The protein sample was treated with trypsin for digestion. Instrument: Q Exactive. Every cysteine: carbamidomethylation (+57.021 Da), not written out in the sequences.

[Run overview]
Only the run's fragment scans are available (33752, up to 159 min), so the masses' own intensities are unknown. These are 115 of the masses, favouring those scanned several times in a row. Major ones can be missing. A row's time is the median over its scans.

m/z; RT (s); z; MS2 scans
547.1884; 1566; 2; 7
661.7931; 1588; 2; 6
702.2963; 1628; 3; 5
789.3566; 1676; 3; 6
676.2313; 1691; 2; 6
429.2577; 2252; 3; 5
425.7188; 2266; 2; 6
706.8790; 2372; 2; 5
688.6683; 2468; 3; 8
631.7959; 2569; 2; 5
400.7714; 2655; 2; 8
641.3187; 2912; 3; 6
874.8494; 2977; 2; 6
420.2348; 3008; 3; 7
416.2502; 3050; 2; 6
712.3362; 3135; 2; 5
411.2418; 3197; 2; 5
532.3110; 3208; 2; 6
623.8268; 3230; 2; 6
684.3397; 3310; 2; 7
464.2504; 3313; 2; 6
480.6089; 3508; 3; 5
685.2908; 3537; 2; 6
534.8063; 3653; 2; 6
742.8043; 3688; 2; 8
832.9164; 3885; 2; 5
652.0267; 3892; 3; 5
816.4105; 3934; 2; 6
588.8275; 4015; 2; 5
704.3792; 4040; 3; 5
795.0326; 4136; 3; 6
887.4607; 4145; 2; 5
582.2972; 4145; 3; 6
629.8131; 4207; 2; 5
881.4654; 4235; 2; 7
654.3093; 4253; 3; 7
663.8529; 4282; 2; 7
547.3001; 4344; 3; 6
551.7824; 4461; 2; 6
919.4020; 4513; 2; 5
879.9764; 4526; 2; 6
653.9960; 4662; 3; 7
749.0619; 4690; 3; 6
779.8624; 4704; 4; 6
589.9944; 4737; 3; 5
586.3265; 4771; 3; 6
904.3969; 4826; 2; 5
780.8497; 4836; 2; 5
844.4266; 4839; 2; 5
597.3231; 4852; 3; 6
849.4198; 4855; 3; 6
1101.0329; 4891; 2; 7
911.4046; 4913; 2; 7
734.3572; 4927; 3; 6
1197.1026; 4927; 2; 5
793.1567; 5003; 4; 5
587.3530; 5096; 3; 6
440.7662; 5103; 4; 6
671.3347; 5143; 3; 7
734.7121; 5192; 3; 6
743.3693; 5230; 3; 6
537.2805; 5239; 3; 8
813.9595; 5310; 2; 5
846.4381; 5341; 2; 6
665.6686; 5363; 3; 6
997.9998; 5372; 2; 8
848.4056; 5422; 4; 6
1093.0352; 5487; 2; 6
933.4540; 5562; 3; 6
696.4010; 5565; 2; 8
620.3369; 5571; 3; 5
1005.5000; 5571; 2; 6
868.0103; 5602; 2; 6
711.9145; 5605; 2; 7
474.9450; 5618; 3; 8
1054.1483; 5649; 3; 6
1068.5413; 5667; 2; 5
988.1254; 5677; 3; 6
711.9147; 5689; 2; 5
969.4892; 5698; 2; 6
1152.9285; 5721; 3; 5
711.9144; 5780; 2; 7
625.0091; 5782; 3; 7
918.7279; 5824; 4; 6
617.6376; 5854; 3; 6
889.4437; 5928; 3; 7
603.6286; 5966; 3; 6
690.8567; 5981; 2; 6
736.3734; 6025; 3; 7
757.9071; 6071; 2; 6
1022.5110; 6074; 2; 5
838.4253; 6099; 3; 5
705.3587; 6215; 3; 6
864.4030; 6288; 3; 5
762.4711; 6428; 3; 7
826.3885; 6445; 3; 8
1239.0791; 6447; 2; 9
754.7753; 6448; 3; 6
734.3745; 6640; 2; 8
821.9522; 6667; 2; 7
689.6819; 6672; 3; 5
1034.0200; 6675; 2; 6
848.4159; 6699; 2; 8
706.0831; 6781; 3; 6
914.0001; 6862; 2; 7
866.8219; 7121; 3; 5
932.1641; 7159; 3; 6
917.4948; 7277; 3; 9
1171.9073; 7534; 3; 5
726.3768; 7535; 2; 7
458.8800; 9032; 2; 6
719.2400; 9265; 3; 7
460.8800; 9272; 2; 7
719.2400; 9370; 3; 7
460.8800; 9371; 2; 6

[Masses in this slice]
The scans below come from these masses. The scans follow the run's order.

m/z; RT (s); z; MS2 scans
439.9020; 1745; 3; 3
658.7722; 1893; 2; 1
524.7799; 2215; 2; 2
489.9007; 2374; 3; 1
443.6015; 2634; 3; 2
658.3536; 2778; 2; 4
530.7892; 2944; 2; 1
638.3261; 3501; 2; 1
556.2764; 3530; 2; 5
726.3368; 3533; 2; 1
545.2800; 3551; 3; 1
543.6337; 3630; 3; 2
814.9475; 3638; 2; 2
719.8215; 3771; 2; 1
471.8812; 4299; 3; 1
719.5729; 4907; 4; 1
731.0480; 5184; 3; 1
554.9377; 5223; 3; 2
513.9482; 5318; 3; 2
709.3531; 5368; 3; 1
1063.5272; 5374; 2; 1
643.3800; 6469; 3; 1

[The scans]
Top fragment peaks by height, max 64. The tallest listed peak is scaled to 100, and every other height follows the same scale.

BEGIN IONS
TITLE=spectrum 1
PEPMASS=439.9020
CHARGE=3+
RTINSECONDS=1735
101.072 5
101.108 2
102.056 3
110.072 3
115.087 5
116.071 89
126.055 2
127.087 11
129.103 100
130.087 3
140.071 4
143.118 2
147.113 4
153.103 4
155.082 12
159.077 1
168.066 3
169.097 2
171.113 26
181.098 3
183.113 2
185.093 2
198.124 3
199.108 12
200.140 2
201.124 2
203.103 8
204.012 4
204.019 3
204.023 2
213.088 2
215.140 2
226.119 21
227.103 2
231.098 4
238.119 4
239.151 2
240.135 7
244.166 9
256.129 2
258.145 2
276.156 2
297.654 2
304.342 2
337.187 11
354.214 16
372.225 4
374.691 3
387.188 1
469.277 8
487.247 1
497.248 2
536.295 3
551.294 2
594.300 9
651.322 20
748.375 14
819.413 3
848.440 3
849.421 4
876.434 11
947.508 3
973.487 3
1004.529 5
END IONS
Peak annotations: no assignments
Putative peptide: unassigned

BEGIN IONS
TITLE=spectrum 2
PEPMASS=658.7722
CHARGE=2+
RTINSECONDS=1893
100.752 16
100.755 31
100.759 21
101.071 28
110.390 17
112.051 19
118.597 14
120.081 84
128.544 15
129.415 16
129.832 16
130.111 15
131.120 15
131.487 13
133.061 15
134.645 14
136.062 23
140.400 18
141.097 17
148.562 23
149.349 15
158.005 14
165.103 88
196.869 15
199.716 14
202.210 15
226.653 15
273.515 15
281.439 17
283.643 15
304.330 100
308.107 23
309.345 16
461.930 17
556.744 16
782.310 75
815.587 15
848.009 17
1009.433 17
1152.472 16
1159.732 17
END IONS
Peak annotations:
782.31 → y(7)
1009.43 → y(9)
308.11 → b(2)
101.07 → imm(Q)
120.08 → imm(F)
Putative peptide: FCQVTCDSGSR (low)

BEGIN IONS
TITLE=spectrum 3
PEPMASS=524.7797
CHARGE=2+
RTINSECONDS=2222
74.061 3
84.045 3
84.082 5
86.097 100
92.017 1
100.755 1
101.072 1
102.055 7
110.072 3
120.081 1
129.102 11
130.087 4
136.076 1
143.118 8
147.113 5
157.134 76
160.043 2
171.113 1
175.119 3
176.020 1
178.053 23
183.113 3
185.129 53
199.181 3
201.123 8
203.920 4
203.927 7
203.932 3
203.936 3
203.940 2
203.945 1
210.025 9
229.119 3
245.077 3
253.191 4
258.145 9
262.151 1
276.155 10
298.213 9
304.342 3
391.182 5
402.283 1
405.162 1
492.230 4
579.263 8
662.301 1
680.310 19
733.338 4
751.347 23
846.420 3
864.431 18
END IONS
Peak annotations:
147.11 → y(1)
276.16 → y(2)
391.18 → y(3)
492.23 → y(4)
579.26 → y(5)
680.31 → y(6)
751.35 → y(7)
864.43 → y(8)
185.13 → b(2)
298.21 → b(3)
129.10 → y(1)-H2O
130.09 → y(1)-NH3
258.15 → y(2)-H2O
662.30 → y(6)-H2O
733.34 → y(7)-H2O
846.42 → y(8)-H2O
157.13 → a(2)
245.08 → int(DE)
405.16 → int(TSTD)
74.06 → imm(T)
84.05 → imm(E-H2O)
84.08 → imm(K-NH3)
86.10 → imm(L/I)
102.06 → imm(E)
Putative peptide: ALLATSTDEK (very high)

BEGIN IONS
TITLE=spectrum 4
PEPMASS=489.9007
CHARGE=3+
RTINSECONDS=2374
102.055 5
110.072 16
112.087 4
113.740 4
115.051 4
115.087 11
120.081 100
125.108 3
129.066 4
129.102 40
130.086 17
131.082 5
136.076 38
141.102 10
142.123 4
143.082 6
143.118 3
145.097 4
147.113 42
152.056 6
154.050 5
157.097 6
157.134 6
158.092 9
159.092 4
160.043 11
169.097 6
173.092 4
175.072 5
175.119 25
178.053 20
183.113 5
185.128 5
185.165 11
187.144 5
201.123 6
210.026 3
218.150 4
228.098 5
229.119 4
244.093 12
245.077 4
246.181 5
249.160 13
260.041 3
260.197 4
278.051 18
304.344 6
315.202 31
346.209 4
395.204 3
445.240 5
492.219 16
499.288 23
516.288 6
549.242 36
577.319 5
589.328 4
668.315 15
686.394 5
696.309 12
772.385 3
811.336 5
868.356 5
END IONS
Peak annotations:
147.11 → y(1)
218.15 → y(2)
315.20 → y(3)
499.29 → y(5)
772.39 → y(8)
492.22 → b(4)
549.24 → b(5)
696.31 → b(6)
811.34 → b(7)
868.36 → b(8)
129.10 → y(1)-H2O
130.09 → y(1)-NH3
201.12 → y(2)-NH3
668.32 → a(6)
141.10 → int(PA-CO)
169.10 → int(PA)
112.09 → imm(R-NH3)
120.08 → imm(F)
136.08 → imm(Y)
Putative peptide: RYGDGFDGTPSPAK (very high)

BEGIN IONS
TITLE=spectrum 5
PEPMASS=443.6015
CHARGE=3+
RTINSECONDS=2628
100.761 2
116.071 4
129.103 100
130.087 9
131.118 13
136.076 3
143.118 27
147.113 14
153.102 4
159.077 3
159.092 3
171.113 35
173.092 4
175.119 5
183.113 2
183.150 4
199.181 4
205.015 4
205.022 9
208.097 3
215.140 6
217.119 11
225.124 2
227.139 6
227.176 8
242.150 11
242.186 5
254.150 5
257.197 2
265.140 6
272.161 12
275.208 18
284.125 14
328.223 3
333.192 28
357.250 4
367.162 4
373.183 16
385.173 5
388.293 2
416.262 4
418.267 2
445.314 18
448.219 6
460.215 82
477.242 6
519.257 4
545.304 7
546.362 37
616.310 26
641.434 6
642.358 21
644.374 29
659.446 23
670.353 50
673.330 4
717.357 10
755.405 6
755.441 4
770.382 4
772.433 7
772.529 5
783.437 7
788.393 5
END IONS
Peak annotations:
147.11 → y(1)
275.21 → y(2)
388.29 → y(3)
445.31 → y(4)
546.36 → y(5)
659.45 → y(6)
772.53 → y(7)
373.18 → b(3)
460.22 → b(4)
670.35 → b(6)
783.44 → b(7)
129.10 → y(1)-H2O
130.09 → y(1)-NH3
257.20 → y(2)-H2O
641.43 → y(6)-H2O
642.36 → a(6)
755.44 → a(7)
254.15 → int(LTG-H2O)
272.16 → int(LTG)
328.22 → int(LLT)
Putative peptide: RTDSPLLTGLKK (very high)

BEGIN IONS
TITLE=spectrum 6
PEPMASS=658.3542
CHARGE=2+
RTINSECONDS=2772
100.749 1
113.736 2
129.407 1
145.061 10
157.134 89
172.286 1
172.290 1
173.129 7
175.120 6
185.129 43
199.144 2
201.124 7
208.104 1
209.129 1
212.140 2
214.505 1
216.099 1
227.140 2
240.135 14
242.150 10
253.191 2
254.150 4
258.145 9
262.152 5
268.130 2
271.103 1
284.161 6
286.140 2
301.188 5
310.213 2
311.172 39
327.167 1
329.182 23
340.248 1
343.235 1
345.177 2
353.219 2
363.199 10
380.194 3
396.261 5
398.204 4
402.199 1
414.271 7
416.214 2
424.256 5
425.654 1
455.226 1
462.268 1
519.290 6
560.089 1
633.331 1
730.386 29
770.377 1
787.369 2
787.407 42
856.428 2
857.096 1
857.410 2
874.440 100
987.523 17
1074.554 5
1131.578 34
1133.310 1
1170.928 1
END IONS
Peak annotations:
175.12 → y(1)
262.15 → y(2)
363.20 → y(3)
462.27 → y(4)
519.29 → y(5)
633.33 → y(6)
730.39 → y(7)
787.41 → y(8)
874.44 → y(9)
987.52 → y(10)
1074.55 → y(11)
1131.58 → y(12)
185.13 → b(2)
242.15 → b(3)
329.18 → b(4)
770.38 → y(8)-NH3
856.43 → y(9)-H2O
857.41 → y(9)-NH3
311.17 → b(4)-H2O
424.26 → b(5)-H2O
157.13 → a(2)
301.19 → a(4)
145.06 → int(GS)
173.13 → int(SI-CO)
201.12 → int(SI)
240.14 → int(IGS-H2O)
258.15 → int(IGS)
345.18 → int(GSIS)
Putative peptide: AIGSISGPNGVTSR (very high)

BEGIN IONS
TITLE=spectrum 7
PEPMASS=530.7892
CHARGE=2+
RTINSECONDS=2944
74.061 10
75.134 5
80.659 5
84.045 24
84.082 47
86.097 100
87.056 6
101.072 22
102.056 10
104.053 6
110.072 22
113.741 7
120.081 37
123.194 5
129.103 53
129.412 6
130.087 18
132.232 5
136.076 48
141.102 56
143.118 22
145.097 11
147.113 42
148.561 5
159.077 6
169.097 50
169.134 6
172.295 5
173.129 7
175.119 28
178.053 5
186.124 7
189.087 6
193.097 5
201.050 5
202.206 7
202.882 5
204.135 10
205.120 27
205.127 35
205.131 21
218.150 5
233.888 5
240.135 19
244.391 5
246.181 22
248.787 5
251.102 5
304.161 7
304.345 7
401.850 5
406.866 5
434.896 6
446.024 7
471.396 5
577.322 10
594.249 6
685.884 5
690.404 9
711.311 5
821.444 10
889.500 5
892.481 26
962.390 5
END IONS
Peak annotations:
147.11 → y(1)
246.18 → y(2)
577.32 → y(5)
690.40 → y(6)
821.44 → y(7)
892.48 → y(8)
169.10 → b(2)
240.14 → b(3)
129.10 → y(1)-H2O
130.09 → y(1)-NH3
141.10 → a(2)
74.06 → imm(T)
84.05 → imm(E-H2O)
84.08 → imm(K-NH3)
86.10 → imm(L/I)
102.06 → imm(E)
104.05 → imm(M)
Putative peptide: APAMLTTEVK (very high)

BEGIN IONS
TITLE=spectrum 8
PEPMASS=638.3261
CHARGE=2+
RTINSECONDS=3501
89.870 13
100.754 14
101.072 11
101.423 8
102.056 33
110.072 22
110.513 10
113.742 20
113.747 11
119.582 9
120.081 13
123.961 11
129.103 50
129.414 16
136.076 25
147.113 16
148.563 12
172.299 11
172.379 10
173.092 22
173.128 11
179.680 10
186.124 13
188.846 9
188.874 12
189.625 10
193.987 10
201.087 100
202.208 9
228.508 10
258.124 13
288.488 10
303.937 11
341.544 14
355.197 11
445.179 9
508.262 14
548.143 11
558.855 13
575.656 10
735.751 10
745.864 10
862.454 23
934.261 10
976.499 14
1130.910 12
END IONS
Peak annotations:
147.11 → y(1)
508.26 → y(4)
862.45 → y(8)
976.50 → y(9)
201.09 → b(2)
129.10 → y(1)-H2O
173.09 → a(2)
355.20 → int(PTGV)
102.06 → imm(E)
Putative peptide: AEVNPTGVVMMK (high)

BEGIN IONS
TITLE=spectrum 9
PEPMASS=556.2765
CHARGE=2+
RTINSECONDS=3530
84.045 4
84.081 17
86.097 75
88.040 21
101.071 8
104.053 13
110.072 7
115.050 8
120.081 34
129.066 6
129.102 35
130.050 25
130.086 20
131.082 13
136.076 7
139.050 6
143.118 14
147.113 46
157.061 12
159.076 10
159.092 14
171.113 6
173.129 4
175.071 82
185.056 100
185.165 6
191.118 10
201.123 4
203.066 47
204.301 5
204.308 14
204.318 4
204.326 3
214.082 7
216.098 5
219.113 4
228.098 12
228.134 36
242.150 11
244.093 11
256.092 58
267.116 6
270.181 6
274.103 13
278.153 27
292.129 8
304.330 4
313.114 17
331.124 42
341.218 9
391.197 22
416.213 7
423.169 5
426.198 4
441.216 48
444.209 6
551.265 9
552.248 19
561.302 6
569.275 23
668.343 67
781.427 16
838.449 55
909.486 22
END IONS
Peak annotations:
147.11 → y(1)
278.15 → y(2)
441.22 → y(3)
569.28 → y(4)
668.34 → y(5)
781.43 → y(6)
838.45 → y(7)
909.49 → y(8)
203.07 → b(2)
274.10 → b(3)
331.12 → b(4)
444.21 → b(5)
129.10 → y(1)-H2O
130.09 → y(1)-NH3
551.27 → y(4)-H2O
552.25 → y(4)-NH3
185.06 → b(2)-H2O
256.09 → b(3)-H2O
313.11 → b(4)-H2O
426.20 → b(5)-H2O
88.04 → a(1)
175.07 → a(2)
416.21 → a(5)
129.07 → int(AG)
131.08 → int(SA-CO)
143.12 → int(GI-CO)
159.08 → int(SA)
171.11 → int(GI)
216.10 → int(SAG)
228.13 → int(VQ)
242.15 → int(AGI)
270.18 → int(GIV)
292.13 → int(QY)
341.22 → int(IVQ)
391.20 → int(VQY)
423.17 → int(QYM)
84.05 → imm(Q-NH3)
84.08 → imm(K-NH3)
86.10 → imm(L/I)
101.07 → imm(Q)
104.05 → imm(M)
136.08 → imm(Y)
Putative peptide: DSAGIVQYMK (very high)

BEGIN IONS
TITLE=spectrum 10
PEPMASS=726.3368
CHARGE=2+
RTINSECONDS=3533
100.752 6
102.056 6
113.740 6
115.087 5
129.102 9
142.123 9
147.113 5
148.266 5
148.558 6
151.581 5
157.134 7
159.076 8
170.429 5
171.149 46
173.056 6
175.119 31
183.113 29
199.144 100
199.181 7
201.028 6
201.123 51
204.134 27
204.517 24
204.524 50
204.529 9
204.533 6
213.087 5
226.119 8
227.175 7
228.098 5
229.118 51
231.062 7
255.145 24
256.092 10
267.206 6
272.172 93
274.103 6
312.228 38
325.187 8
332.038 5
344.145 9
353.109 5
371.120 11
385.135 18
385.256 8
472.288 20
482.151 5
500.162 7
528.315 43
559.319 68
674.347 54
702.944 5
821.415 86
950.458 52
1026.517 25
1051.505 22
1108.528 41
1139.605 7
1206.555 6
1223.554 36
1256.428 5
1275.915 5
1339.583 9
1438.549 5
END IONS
Peak annotations:
175.12 → y(1)
272.17 → y(2)
385.26 → y(3)
472.29 → y(4)
559.32 → y(5)
674.35 → y(6)
821.42 → y(7)
950.46 → y(8)
1051.51 → y(9)
1108.53 → y(10)
1223.55 → y(11)
229.12 → b(2)
344.15 → b(3)
255.15 → y(2)-NH3
201.12 → a(2)
159.08 → int(GT)
173.06 → int(DG)
231.06 → int(DD)
256.09 → int(DGT-H2O)
274.10 → int(DGT)
102.06 → imm(E)
Putative peptide: LDDGTEFDSSIPR (very high)

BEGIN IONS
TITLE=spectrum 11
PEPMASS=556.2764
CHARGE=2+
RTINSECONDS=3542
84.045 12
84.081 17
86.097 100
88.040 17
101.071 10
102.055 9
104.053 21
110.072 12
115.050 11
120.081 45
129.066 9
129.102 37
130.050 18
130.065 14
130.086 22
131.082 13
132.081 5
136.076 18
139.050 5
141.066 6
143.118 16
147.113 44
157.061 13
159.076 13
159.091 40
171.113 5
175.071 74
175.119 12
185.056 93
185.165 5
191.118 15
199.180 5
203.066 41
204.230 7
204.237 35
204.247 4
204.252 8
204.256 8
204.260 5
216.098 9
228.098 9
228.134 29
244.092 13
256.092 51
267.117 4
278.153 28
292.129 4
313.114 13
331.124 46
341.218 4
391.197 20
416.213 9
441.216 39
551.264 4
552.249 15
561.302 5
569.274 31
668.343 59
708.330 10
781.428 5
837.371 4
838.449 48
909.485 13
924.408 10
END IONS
The same precursor as scan 9 and at about the same time. The peaks in common include scan 9's y(1), y(2), y(3), y(4), y(5), y(6), y(7) and y(8).
Peak annotations:
147.11 → y(1)
278.15 → y(2)
441.22 → y(3)
569.27 → y(4)
668.34 → y(5)
781.43 → y(6)
838.45 → y(7)
909.49 → y(8)
203.07 → b(2)
331.12 → b(4)
129.10 → y(1)-H2O
130.09 → y(1)-NH3
551.26 → y(4)-H2O
552.25 → y(4)-NH3
185.06 → b(2)-H2O
256.09 → b(3)-H2O
313.11 → b(4)-H2O
88.04 → a(1)
175.07 → a(2)
129.07 → int(AG)
131.08 → int(SA-CO)
141.07 → int(SA-H2O)
143.12 → int(GI-CO)
159.08 → int(SA)
171.11 → int(GI)
216.10 → int(SAG)
228.13 → int(VQ)
292.13 → int(QY)
341.22 → int(IVQ)
391.20 → int(VQY)
84.05 → imm(Q-NH3)
84.08 → imm(K-NH3)
86.10 → imm(L/I)
101.07 → imm(Q)
104.05 → imm(M)
136.08 → imm(Y)
Putative peptide: DSAGIVQYMK (very high)

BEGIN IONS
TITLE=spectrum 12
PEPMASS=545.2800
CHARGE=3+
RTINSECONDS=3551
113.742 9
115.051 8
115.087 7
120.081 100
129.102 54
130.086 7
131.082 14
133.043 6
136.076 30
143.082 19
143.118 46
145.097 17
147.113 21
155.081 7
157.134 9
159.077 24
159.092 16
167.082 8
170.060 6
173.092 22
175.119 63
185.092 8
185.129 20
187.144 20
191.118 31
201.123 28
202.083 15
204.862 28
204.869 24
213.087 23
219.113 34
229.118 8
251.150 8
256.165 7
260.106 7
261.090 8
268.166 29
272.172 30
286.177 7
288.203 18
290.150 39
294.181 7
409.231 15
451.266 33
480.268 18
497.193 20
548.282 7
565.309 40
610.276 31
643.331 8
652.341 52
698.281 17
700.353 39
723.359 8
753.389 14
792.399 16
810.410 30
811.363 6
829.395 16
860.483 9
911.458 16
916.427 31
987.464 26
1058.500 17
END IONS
Peak annotations:
175.12 → y(1)
272.17 → y(2)
409.23 → y(3)
480.27 → y(4)
643.33 → y(5)
700.35 → y(6)
829.40 → y(7)
916.43 → y(8)
987.46 → y(9)
1058.50 → y(10)
173.09 → b(2)
286.18 → b(3)
155.08 → b(2)-H2O
268.17 → b(3)-H2O
145.10 → a(2)
256.17 → int(IAA)
290.15 → int(AAF)
120.08 → imm(F)
136.08 → imm(Y)
Putative peptide: ATIAAFAASEGYAHPR with an M+1 precursor (very high)
Another precursor seems to contribute: GGNMHLITGTSNYLR [z=3] - b(2) 115.05, y(2) 288.20, y(3) 451.27, b(5) 497.19, y(4) 565.31, b(6) 610.28, y(5) 652.34, b(7) 723.36, y(6) 753.39, y(7) 810.41, y(8) 911.46

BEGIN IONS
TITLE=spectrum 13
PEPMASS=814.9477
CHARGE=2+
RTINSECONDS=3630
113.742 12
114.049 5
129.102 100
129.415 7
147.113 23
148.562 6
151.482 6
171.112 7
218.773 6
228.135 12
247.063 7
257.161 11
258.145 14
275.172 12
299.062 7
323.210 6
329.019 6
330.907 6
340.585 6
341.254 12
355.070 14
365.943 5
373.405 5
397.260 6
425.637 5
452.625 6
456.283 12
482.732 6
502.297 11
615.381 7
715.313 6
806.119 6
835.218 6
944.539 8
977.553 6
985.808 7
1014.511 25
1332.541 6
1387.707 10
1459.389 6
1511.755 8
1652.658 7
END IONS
Peak annotations:
147.11 → y(1)
275.17 → y(2)
502.30 → y(4)
615.38 → y(5)
944.54 → y(8)
1387.71 → y(12)
341.25 → b(3)
456.28 → b(4)
1014.51 → b(9)
129.10 → y(1)-H2O
257.16 → y(2)-H2O
258.15 → y(2)-NH3
Putative peptide: KLVDNDDTILNLQK (very high)

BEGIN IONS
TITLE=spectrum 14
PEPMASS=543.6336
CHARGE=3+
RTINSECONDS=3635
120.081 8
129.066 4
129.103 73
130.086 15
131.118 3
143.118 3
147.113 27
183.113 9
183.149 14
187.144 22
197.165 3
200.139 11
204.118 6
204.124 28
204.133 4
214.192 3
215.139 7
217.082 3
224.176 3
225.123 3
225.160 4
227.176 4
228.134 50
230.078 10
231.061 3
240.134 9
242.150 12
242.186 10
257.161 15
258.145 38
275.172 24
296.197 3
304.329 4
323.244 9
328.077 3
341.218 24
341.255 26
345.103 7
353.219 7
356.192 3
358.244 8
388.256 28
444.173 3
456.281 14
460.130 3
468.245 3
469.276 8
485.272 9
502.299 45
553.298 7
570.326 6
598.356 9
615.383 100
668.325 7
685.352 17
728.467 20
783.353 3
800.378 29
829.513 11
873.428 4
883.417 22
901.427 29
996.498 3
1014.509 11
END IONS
The same neutral mass as scan 13, in a different charge state and at about the same time. Recurring here: that scan's b(3), b(4), b(9), y(1), y(2), y(4) and y(5).
Peak annotations:
147.11 → y(1)
275.17 → y(2)
388.26 → y(3)
502.30 → y(4)
615.38 → y(5)
728.47 → y(6)
829.51 → y(7)
242.19 → b(2)
341.26 → b(3)
456.28 → b(4)
570.33 → b(5)
685.35 → b(6)
800.38 → b(7)
901.43 → b(8)
1014.51 → b(9)
129.10 → y(1)-H2O
130.09 → y(1)-NH3
257.16 → y(2)-H2O
258.15 → y(2)-NH3
485.27 → y(4)-NH3
598.36 → y(5)-NH3
224.18 → b(2)-H2O
225.16 → b(2)-NH3
323.24 → b(3)-H2O
553.30 → b(5)-NH3
668.33 → b(6)-NH3
783.35 → b(7)-NH3
883.42 → b(8)-H2O
996.50 → b(9)-H2O
214.19 → a(2)
873.43 → a(8)
187.14 → int(TI-CO)
200.14 → int(LN-CO)
215.14 → int(TI)
217.08 → int(DT)
227.18 → int(IL)
228.13 → int(LN)
230.08 → int(DN)
231.06 → int(DD)
242.15 → int(LQ)
341.22 → int(ILN)
345.10 → int(DND)
356.19 → int(NLQ)
444.17 → int(VDND)
460.13 → int(DNDD)
469.28 → int(LNLQ)
Putative peptide: KLVDNDDTILNLQK (very high)

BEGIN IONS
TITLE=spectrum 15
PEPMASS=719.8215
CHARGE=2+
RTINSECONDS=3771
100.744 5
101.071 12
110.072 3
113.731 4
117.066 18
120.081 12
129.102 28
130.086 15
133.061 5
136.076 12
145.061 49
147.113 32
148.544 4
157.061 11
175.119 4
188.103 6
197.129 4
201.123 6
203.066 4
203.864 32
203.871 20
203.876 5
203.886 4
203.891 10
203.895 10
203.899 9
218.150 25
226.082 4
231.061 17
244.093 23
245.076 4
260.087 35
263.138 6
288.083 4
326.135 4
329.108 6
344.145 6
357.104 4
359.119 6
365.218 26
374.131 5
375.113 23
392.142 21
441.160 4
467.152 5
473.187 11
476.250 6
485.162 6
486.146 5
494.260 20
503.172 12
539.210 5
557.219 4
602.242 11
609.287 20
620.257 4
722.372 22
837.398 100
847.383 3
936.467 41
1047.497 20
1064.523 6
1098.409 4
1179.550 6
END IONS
Peak annotations:
147.11 → y(1)
218.15 → y(2)
365.22 → y(3)
494.26 → y(4)
609.29 → y(5)
722.37 → y(6)
837.40 → y(7)
936.47 → y(8)
1064.52 → y(9)
1179.55 → y(10)
145.06 → b(2)
260.09 → b(3)
375.11 → b(4)
503.17 → b(5)
602.24 → b(6)
129.10 → y(1)-H2O
130.09 → y(1)-NH3
201.12 → y(2)-NH3
476.25 → y(4)-H2O
1047.50 → y(9)-NH3
357.10 → b(4)-H2O
485.16 → b(5)-H2O
486.15 → b(5)-NH3
117.07 → a(2)
203.07 → int(DD-CO)
231.06 → int(DD)
244.09 → int(DQ)
245.08 → int(DE)
288.08 → int(GDD)
344.15 → int(DLD)
359.12 → int(DDQ)
392.14 → int(DEF)
473.19 → int(DLDE)
101.07 → imm(Q)
120.08 → imm(F)
Putative peptide: SGDDQVDLDEFAK (very high)

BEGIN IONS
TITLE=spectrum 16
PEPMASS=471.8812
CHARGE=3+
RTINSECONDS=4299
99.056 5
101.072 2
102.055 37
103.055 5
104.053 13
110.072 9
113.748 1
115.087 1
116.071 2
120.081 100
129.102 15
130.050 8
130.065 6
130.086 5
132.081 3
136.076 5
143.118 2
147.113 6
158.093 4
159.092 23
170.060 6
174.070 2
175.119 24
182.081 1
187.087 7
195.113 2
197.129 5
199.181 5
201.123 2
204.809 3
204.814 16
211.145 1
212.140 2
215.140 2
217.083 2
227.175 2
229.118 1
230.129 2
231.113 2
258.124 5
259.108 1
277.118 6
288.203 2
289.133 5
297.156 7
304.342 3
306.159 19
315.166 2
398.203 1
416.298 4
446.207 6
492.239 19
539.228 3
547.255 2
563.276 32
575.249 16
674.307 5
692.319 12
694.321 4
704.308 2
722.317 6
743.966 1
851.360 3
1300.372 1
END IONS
Peak annotations:
175.12 → y(1)
306.16 → y(2)
492.24 → y(3)
563.28 → y(4)
692.32 → y(5)
575.25 → b(5)
722.32 → b(6)
851.36 → b(7)
158.09 → y(1)-NH3
289.13 → y(2)-NH3
674.31 → y(5)-H2O
704.31 → b(6)-H2O
547.26 → a(5)
694.32 → a(6)
230.13 → int(AW-CO)
258.12 → int(AW)
259.11 → int(FE-H2O)
277.12 → int(FE)
102.06 → imm(E)
104.05 → imm(M)
120.08 → imm(F)
159.09 → imm(W)
Putative peptide: LAEM(ox)NFEAWMR (very high)

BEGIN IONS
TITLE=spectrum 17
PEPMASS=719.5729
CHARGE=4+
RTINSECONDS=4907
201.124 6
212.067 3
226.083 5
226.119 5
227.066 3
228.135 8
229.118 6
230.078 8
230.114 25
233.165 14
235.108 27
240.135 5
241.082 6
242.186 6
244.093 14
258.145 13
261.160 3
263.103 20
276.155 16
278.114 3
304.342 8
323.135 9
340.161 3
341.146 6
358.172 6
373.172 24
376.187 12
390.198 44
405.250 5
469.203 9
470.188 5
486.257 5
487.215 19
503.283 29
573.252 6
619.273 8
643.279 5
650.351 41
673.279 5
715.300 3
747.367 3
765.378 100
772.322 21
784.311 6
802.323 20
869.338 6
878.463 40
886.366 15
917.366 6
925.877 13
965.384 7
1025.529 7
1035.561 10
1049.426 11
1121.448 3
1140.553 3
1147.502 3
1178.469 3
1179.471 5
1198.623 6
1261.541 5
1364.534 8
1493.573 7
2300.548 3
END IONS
Peak annotations:
276.16 → y(2)
390.20 → y(3)
503.28 → y(4)
650.35 → y(5)
765.38 → y(6)
878.46 → y(7)
1025.53 → y(8)
1140.55 → y(9)
230.08 → b(2)
358.17 → b(3)
487.22 → b(4)
673.28 → b(6)
802.32 → b(7)
965.38 → b(8)
925.88 → b(16)^2
258.15 → y(2)-H2O
373.17 → y(3)-NH3
486.26 → y(4)-NH3
747.37 → y(6)-H2O
212.07 → b(2)-H2O
340.16 → b(3)-H2O
341.15 → b(3)-NH3
469.20 → b(4)-H2O
470.19 → b(4)-NH3
235.11 → b(4)-H2O^2
784.31 → b(7)-H2O
917.37 → b(16)-NH3^2
201.12 → int(ID-CO)
228.14 → int(LN)
229.12 → int(ID)
233.17 → int(FI-CO)
244.09 → int(QD)
261.16 → int(FI)
263.10 → int(DF)
278.11 → int(YN)
376.19 → int(DFI)
Putative peptide: DNKEGEEYNGGREEQDFIDFLNEK (very high)

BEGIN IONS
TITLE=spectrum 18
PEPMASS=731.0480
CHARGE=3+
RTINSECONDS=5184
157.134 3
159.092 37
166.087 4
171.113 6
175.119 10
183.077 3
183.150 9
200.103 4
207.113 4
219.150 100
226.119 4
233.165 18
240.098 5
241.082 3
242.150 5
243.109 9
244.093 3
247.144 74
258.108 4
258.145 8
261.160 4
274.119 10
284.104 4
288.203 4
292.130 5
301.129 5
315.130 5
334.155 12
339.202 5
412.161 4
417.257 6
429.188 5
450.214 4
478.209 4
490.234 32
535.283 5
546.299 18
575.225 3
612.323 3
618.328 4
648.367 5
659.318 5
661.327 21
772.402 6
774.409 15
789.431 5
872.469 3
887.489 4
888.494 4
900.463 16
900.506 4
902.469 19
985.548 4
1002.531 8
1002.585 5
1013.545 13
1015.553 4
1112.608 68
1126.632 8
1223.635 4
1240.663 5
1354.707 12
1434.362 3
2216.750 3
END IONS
Peak annotations:
546.30 → y(4)
661.33 → y(5)
774.41 → y(6)
902.47 → y(7)
1015.55 → y(8)
1112.61 → y(9)
1240.66 → y(10)
1354.71 → y(11)
247.14 → b(2)
1223.64 → y(10)-NH3
612.32 → y(10)-NH3^2
219.15 → a(2)
171.11 → int(IG)
226.12 → int(QP)
233.17 → int(FI-CO)
242.15 → int(LQ)
243.11 → int(NQ)
244.09 → int(EN)
258.15 → int(IGS)
261.16 → int(FI)
274.12 → int(GSF-H2O)
292.13 → int(GSF)
301.13 → int(WN)
334.16 → int(FW)
339.20 → int(QPL)
429.19 → int(WNQ)
478.21 → int(GSFW)
159.09 → imm(W)
Putative peptide: VFIGSFWNQPLQIDENRK (very high)

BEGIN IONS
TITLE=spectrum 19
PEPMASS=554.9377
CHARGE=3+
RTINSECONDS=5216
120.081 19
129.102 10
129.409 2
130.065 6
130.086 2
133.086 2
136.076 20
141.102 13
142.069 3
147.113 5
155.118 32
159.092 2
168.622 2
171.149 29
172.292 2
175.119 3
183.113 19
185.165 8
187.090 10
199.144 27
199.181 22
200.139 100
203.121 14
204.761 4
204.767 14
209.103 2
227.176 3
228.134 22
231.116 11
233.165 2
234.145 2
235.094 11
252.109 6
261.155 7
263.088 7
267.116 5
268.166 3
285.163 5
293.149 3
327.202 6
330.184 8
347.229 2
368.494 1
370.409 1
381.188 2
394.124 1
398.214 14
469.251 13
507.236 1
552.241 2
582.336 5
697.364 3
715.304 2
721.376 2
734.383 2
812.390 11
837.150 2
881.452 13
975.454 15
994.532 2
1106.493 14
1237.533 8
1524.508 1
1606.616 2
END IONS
Peak annotations:
147.11 → y(1)
261.16 → y(2)
398.21 → y(3)
469.25 → y(4)
582.34 → y(5)
697.36 → y(6)
812.39 → y(7)
975.45 → y(8)
1106.49 → y(9)
1237.53 → y(10)
228.13 → b(2)
327.20 → b(3)
129.10 → y(1)-H2O
130.09 → y(1)-NH3
381.19 → y(3)-NH3
200.14 → a(2)
171.15 → int(VV-CO)
199.14 → int(VV)
203.12 → int(VM-CO)
209.10 → int(AH)
231.12 → int(VM)
235.09 → int(MM-CO)
252.11 → int(HN)
263.09 → int(MM)
330.18 → int(VVM)
394.12 → int(YDD)
136.08 → imm(Y)
Putative peptide: NIVVMMYDDIAHNK (very high)

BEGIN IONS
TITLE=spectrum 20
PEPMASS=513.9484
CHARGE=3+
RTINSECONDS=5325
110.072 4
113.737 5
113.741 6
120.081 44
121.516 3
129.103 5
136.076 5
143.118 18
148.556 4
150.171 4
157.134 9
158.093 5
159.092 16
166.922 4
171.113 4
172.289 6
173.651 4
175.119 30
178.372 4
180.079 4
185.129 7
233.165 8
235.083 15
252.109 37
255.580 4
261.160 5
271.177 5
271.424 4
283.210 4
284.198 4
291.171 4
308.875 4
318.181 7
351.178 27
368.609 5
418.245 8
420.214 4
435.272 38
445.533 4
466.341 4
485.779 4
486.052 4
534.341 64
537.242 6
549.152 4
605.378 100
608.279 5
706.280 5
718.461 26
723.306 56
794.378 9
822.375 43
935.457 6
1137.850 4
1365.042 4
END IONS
Peak annotations:
175.12 → y(1)
435.27 → y(3)
534.34 → y(4)
605.38 → y(5)
718.46 → y(6)
252.11 → b(2)
351.18 → b(3)
537.24 → b(5)
608.28 → b(6)
723.31 → b(7)
822.38 → b(8)
935.46 → b(9)
158.09 → y(1)-NH3
271.18 → y(2)-NH3
418.25 → y(3)-NH3
235.08 → b(2)-NH3
706.28 → b(7)-NH3
794.38 → a(8)
143.12 → int(AV-CO)
157.13 → int(LA-CO)
171.11 → int(AV)
185.13 → int(LA)
233.17 → int(FL-CO)
261.16 → int(FL)
284.20 → int(VLA)
318.18 → int(AVF)
110.07 → imm(H)
120.08 → imm(F)
Putative peptide: NHVGEADVLAVFLR (very high)

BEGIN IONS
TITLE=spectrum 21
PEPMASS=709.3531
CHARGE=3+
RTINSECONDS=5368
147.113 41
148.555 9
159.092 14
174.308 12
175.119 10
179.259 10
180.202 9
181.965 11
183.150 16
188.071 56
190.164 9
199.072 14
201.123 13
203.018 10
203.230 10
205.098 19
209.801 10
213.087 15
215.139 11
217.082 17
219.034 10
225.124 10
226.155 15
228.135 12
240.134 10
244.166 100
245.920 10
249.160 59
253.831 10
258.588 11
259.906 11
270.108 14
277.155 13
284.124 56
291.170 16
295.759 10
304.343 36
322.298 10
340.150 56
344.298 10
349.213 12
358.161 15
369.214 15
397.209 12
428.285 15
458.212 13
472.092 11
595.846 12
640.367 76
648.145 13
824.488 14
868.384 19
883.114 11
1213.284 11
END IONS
Peak annotations:
147.11 → y(1)
244.17 → y(2)
428.29 → y(4)
640.37 → y(6)
824.49 → y(8)
277.16 → b(2)
868.38 → b(8)
226.16 → y(2)-H2O
249.16 → a(2)
284.12 → int(PDA)
397.21 → int(ALPD)
Putative peptide: YLSGFGNEFASEALPDALPK (high)

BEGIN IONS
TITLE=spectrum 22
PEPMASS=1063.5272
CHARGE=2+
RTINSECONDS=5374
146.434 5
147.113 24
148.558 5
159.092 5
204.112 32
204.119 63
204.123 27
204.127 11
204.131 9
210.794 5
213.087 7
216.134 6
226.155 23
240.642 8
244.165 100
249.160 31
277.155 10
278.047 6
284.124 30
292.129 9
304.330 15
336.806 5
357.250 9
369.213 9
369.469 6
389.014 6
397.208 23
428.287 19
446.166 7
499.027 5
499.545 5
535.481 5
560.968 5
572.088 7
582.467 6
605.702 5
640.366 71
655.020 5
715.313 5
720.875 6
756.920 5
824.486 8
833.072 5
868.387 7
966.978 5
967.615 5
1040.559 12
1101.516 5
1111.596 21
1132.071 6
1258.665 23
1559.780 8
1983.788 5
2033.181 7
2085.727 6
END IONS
The same neutral mass as scan 21, in a different charge state and at about the same time. Shared peaks include that scan's b(2), b(8), y(1), y(2), y(4), y(6) and y(8).
Peak annotations:
147.11 → y(1)
244.17 → y(2)
357.25 → y(3)
428.29 → y(4)
640.37 → y(6)
824.49 → y(8)
1040.56 → y(10)
1111.60 → y(11)
1258.67 → y(12)
277.16 → b(2)
868.39 → b(8)
226.16 → y(2)-H2O
249.16 → a(2)
213.09 → int(PD)
284.12 → int(PDA)
292.13 → int(SGF)
397.21 → int(ALPD)
Putative peptide: YLSGFGNEFASEALPDALPK (very high)

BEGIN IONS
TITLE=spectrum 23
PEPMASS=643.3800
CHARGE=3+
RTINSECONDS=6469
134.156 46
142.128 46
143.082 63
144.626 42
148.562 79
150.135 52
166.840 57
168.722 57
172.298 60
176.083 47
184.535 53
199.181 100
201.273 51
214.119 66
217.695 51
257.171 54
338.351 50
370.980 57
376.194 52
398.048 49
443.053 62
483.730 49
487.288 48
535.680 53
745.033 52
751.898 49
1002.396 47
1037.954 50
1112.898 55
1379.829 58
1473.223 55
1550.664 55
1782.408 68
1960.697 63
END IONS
Peak annotations: no assignments
Putative peptide: unidentified

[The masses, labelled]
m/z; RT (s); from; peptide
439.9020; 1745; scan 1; no label
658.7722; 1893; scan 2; FCQVTCDSGSR (uncertain)
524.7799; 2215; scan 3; ALLATSTDEK
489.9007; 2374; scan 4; RYGDGFDGTPSPAK
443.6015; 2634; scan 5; RTDSPLLTGLKK
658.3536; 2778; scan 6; AIGSISGPNGVTSR
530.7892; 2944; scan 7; APAMLTTEVK
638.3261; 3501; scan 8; AEVNPTGVVMMK
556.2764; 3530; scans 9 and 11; DSAGIVQYMK
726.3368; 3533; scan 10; LDDGTEFDSSIPR
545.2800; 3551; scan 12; ATIAAFAASEGYAHPR with an M+1 precursor
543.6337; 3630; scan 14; KLVDNDDTILNLQK
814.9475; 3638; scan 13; KLVDNDDTILNLQK
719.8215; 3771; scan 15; SGDDQVDLDEFAK
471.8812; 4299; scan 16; LAEM(ox)NFEAWMR
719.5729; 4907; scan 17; DNKEGEEYNGGREEQDFIDFLNEK
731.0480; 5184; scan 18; VFIGSFWNQPLQIDENRK
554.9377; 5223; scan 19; NIVVMMYDDIAHNK
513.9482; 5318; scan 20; NHVGEADVLAVFLR
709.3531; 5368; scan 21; YLSGFGNEFASEALPDALPK
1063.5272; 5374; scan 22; YLSGFGNEFASEALPDALPK
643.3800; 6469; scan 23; no label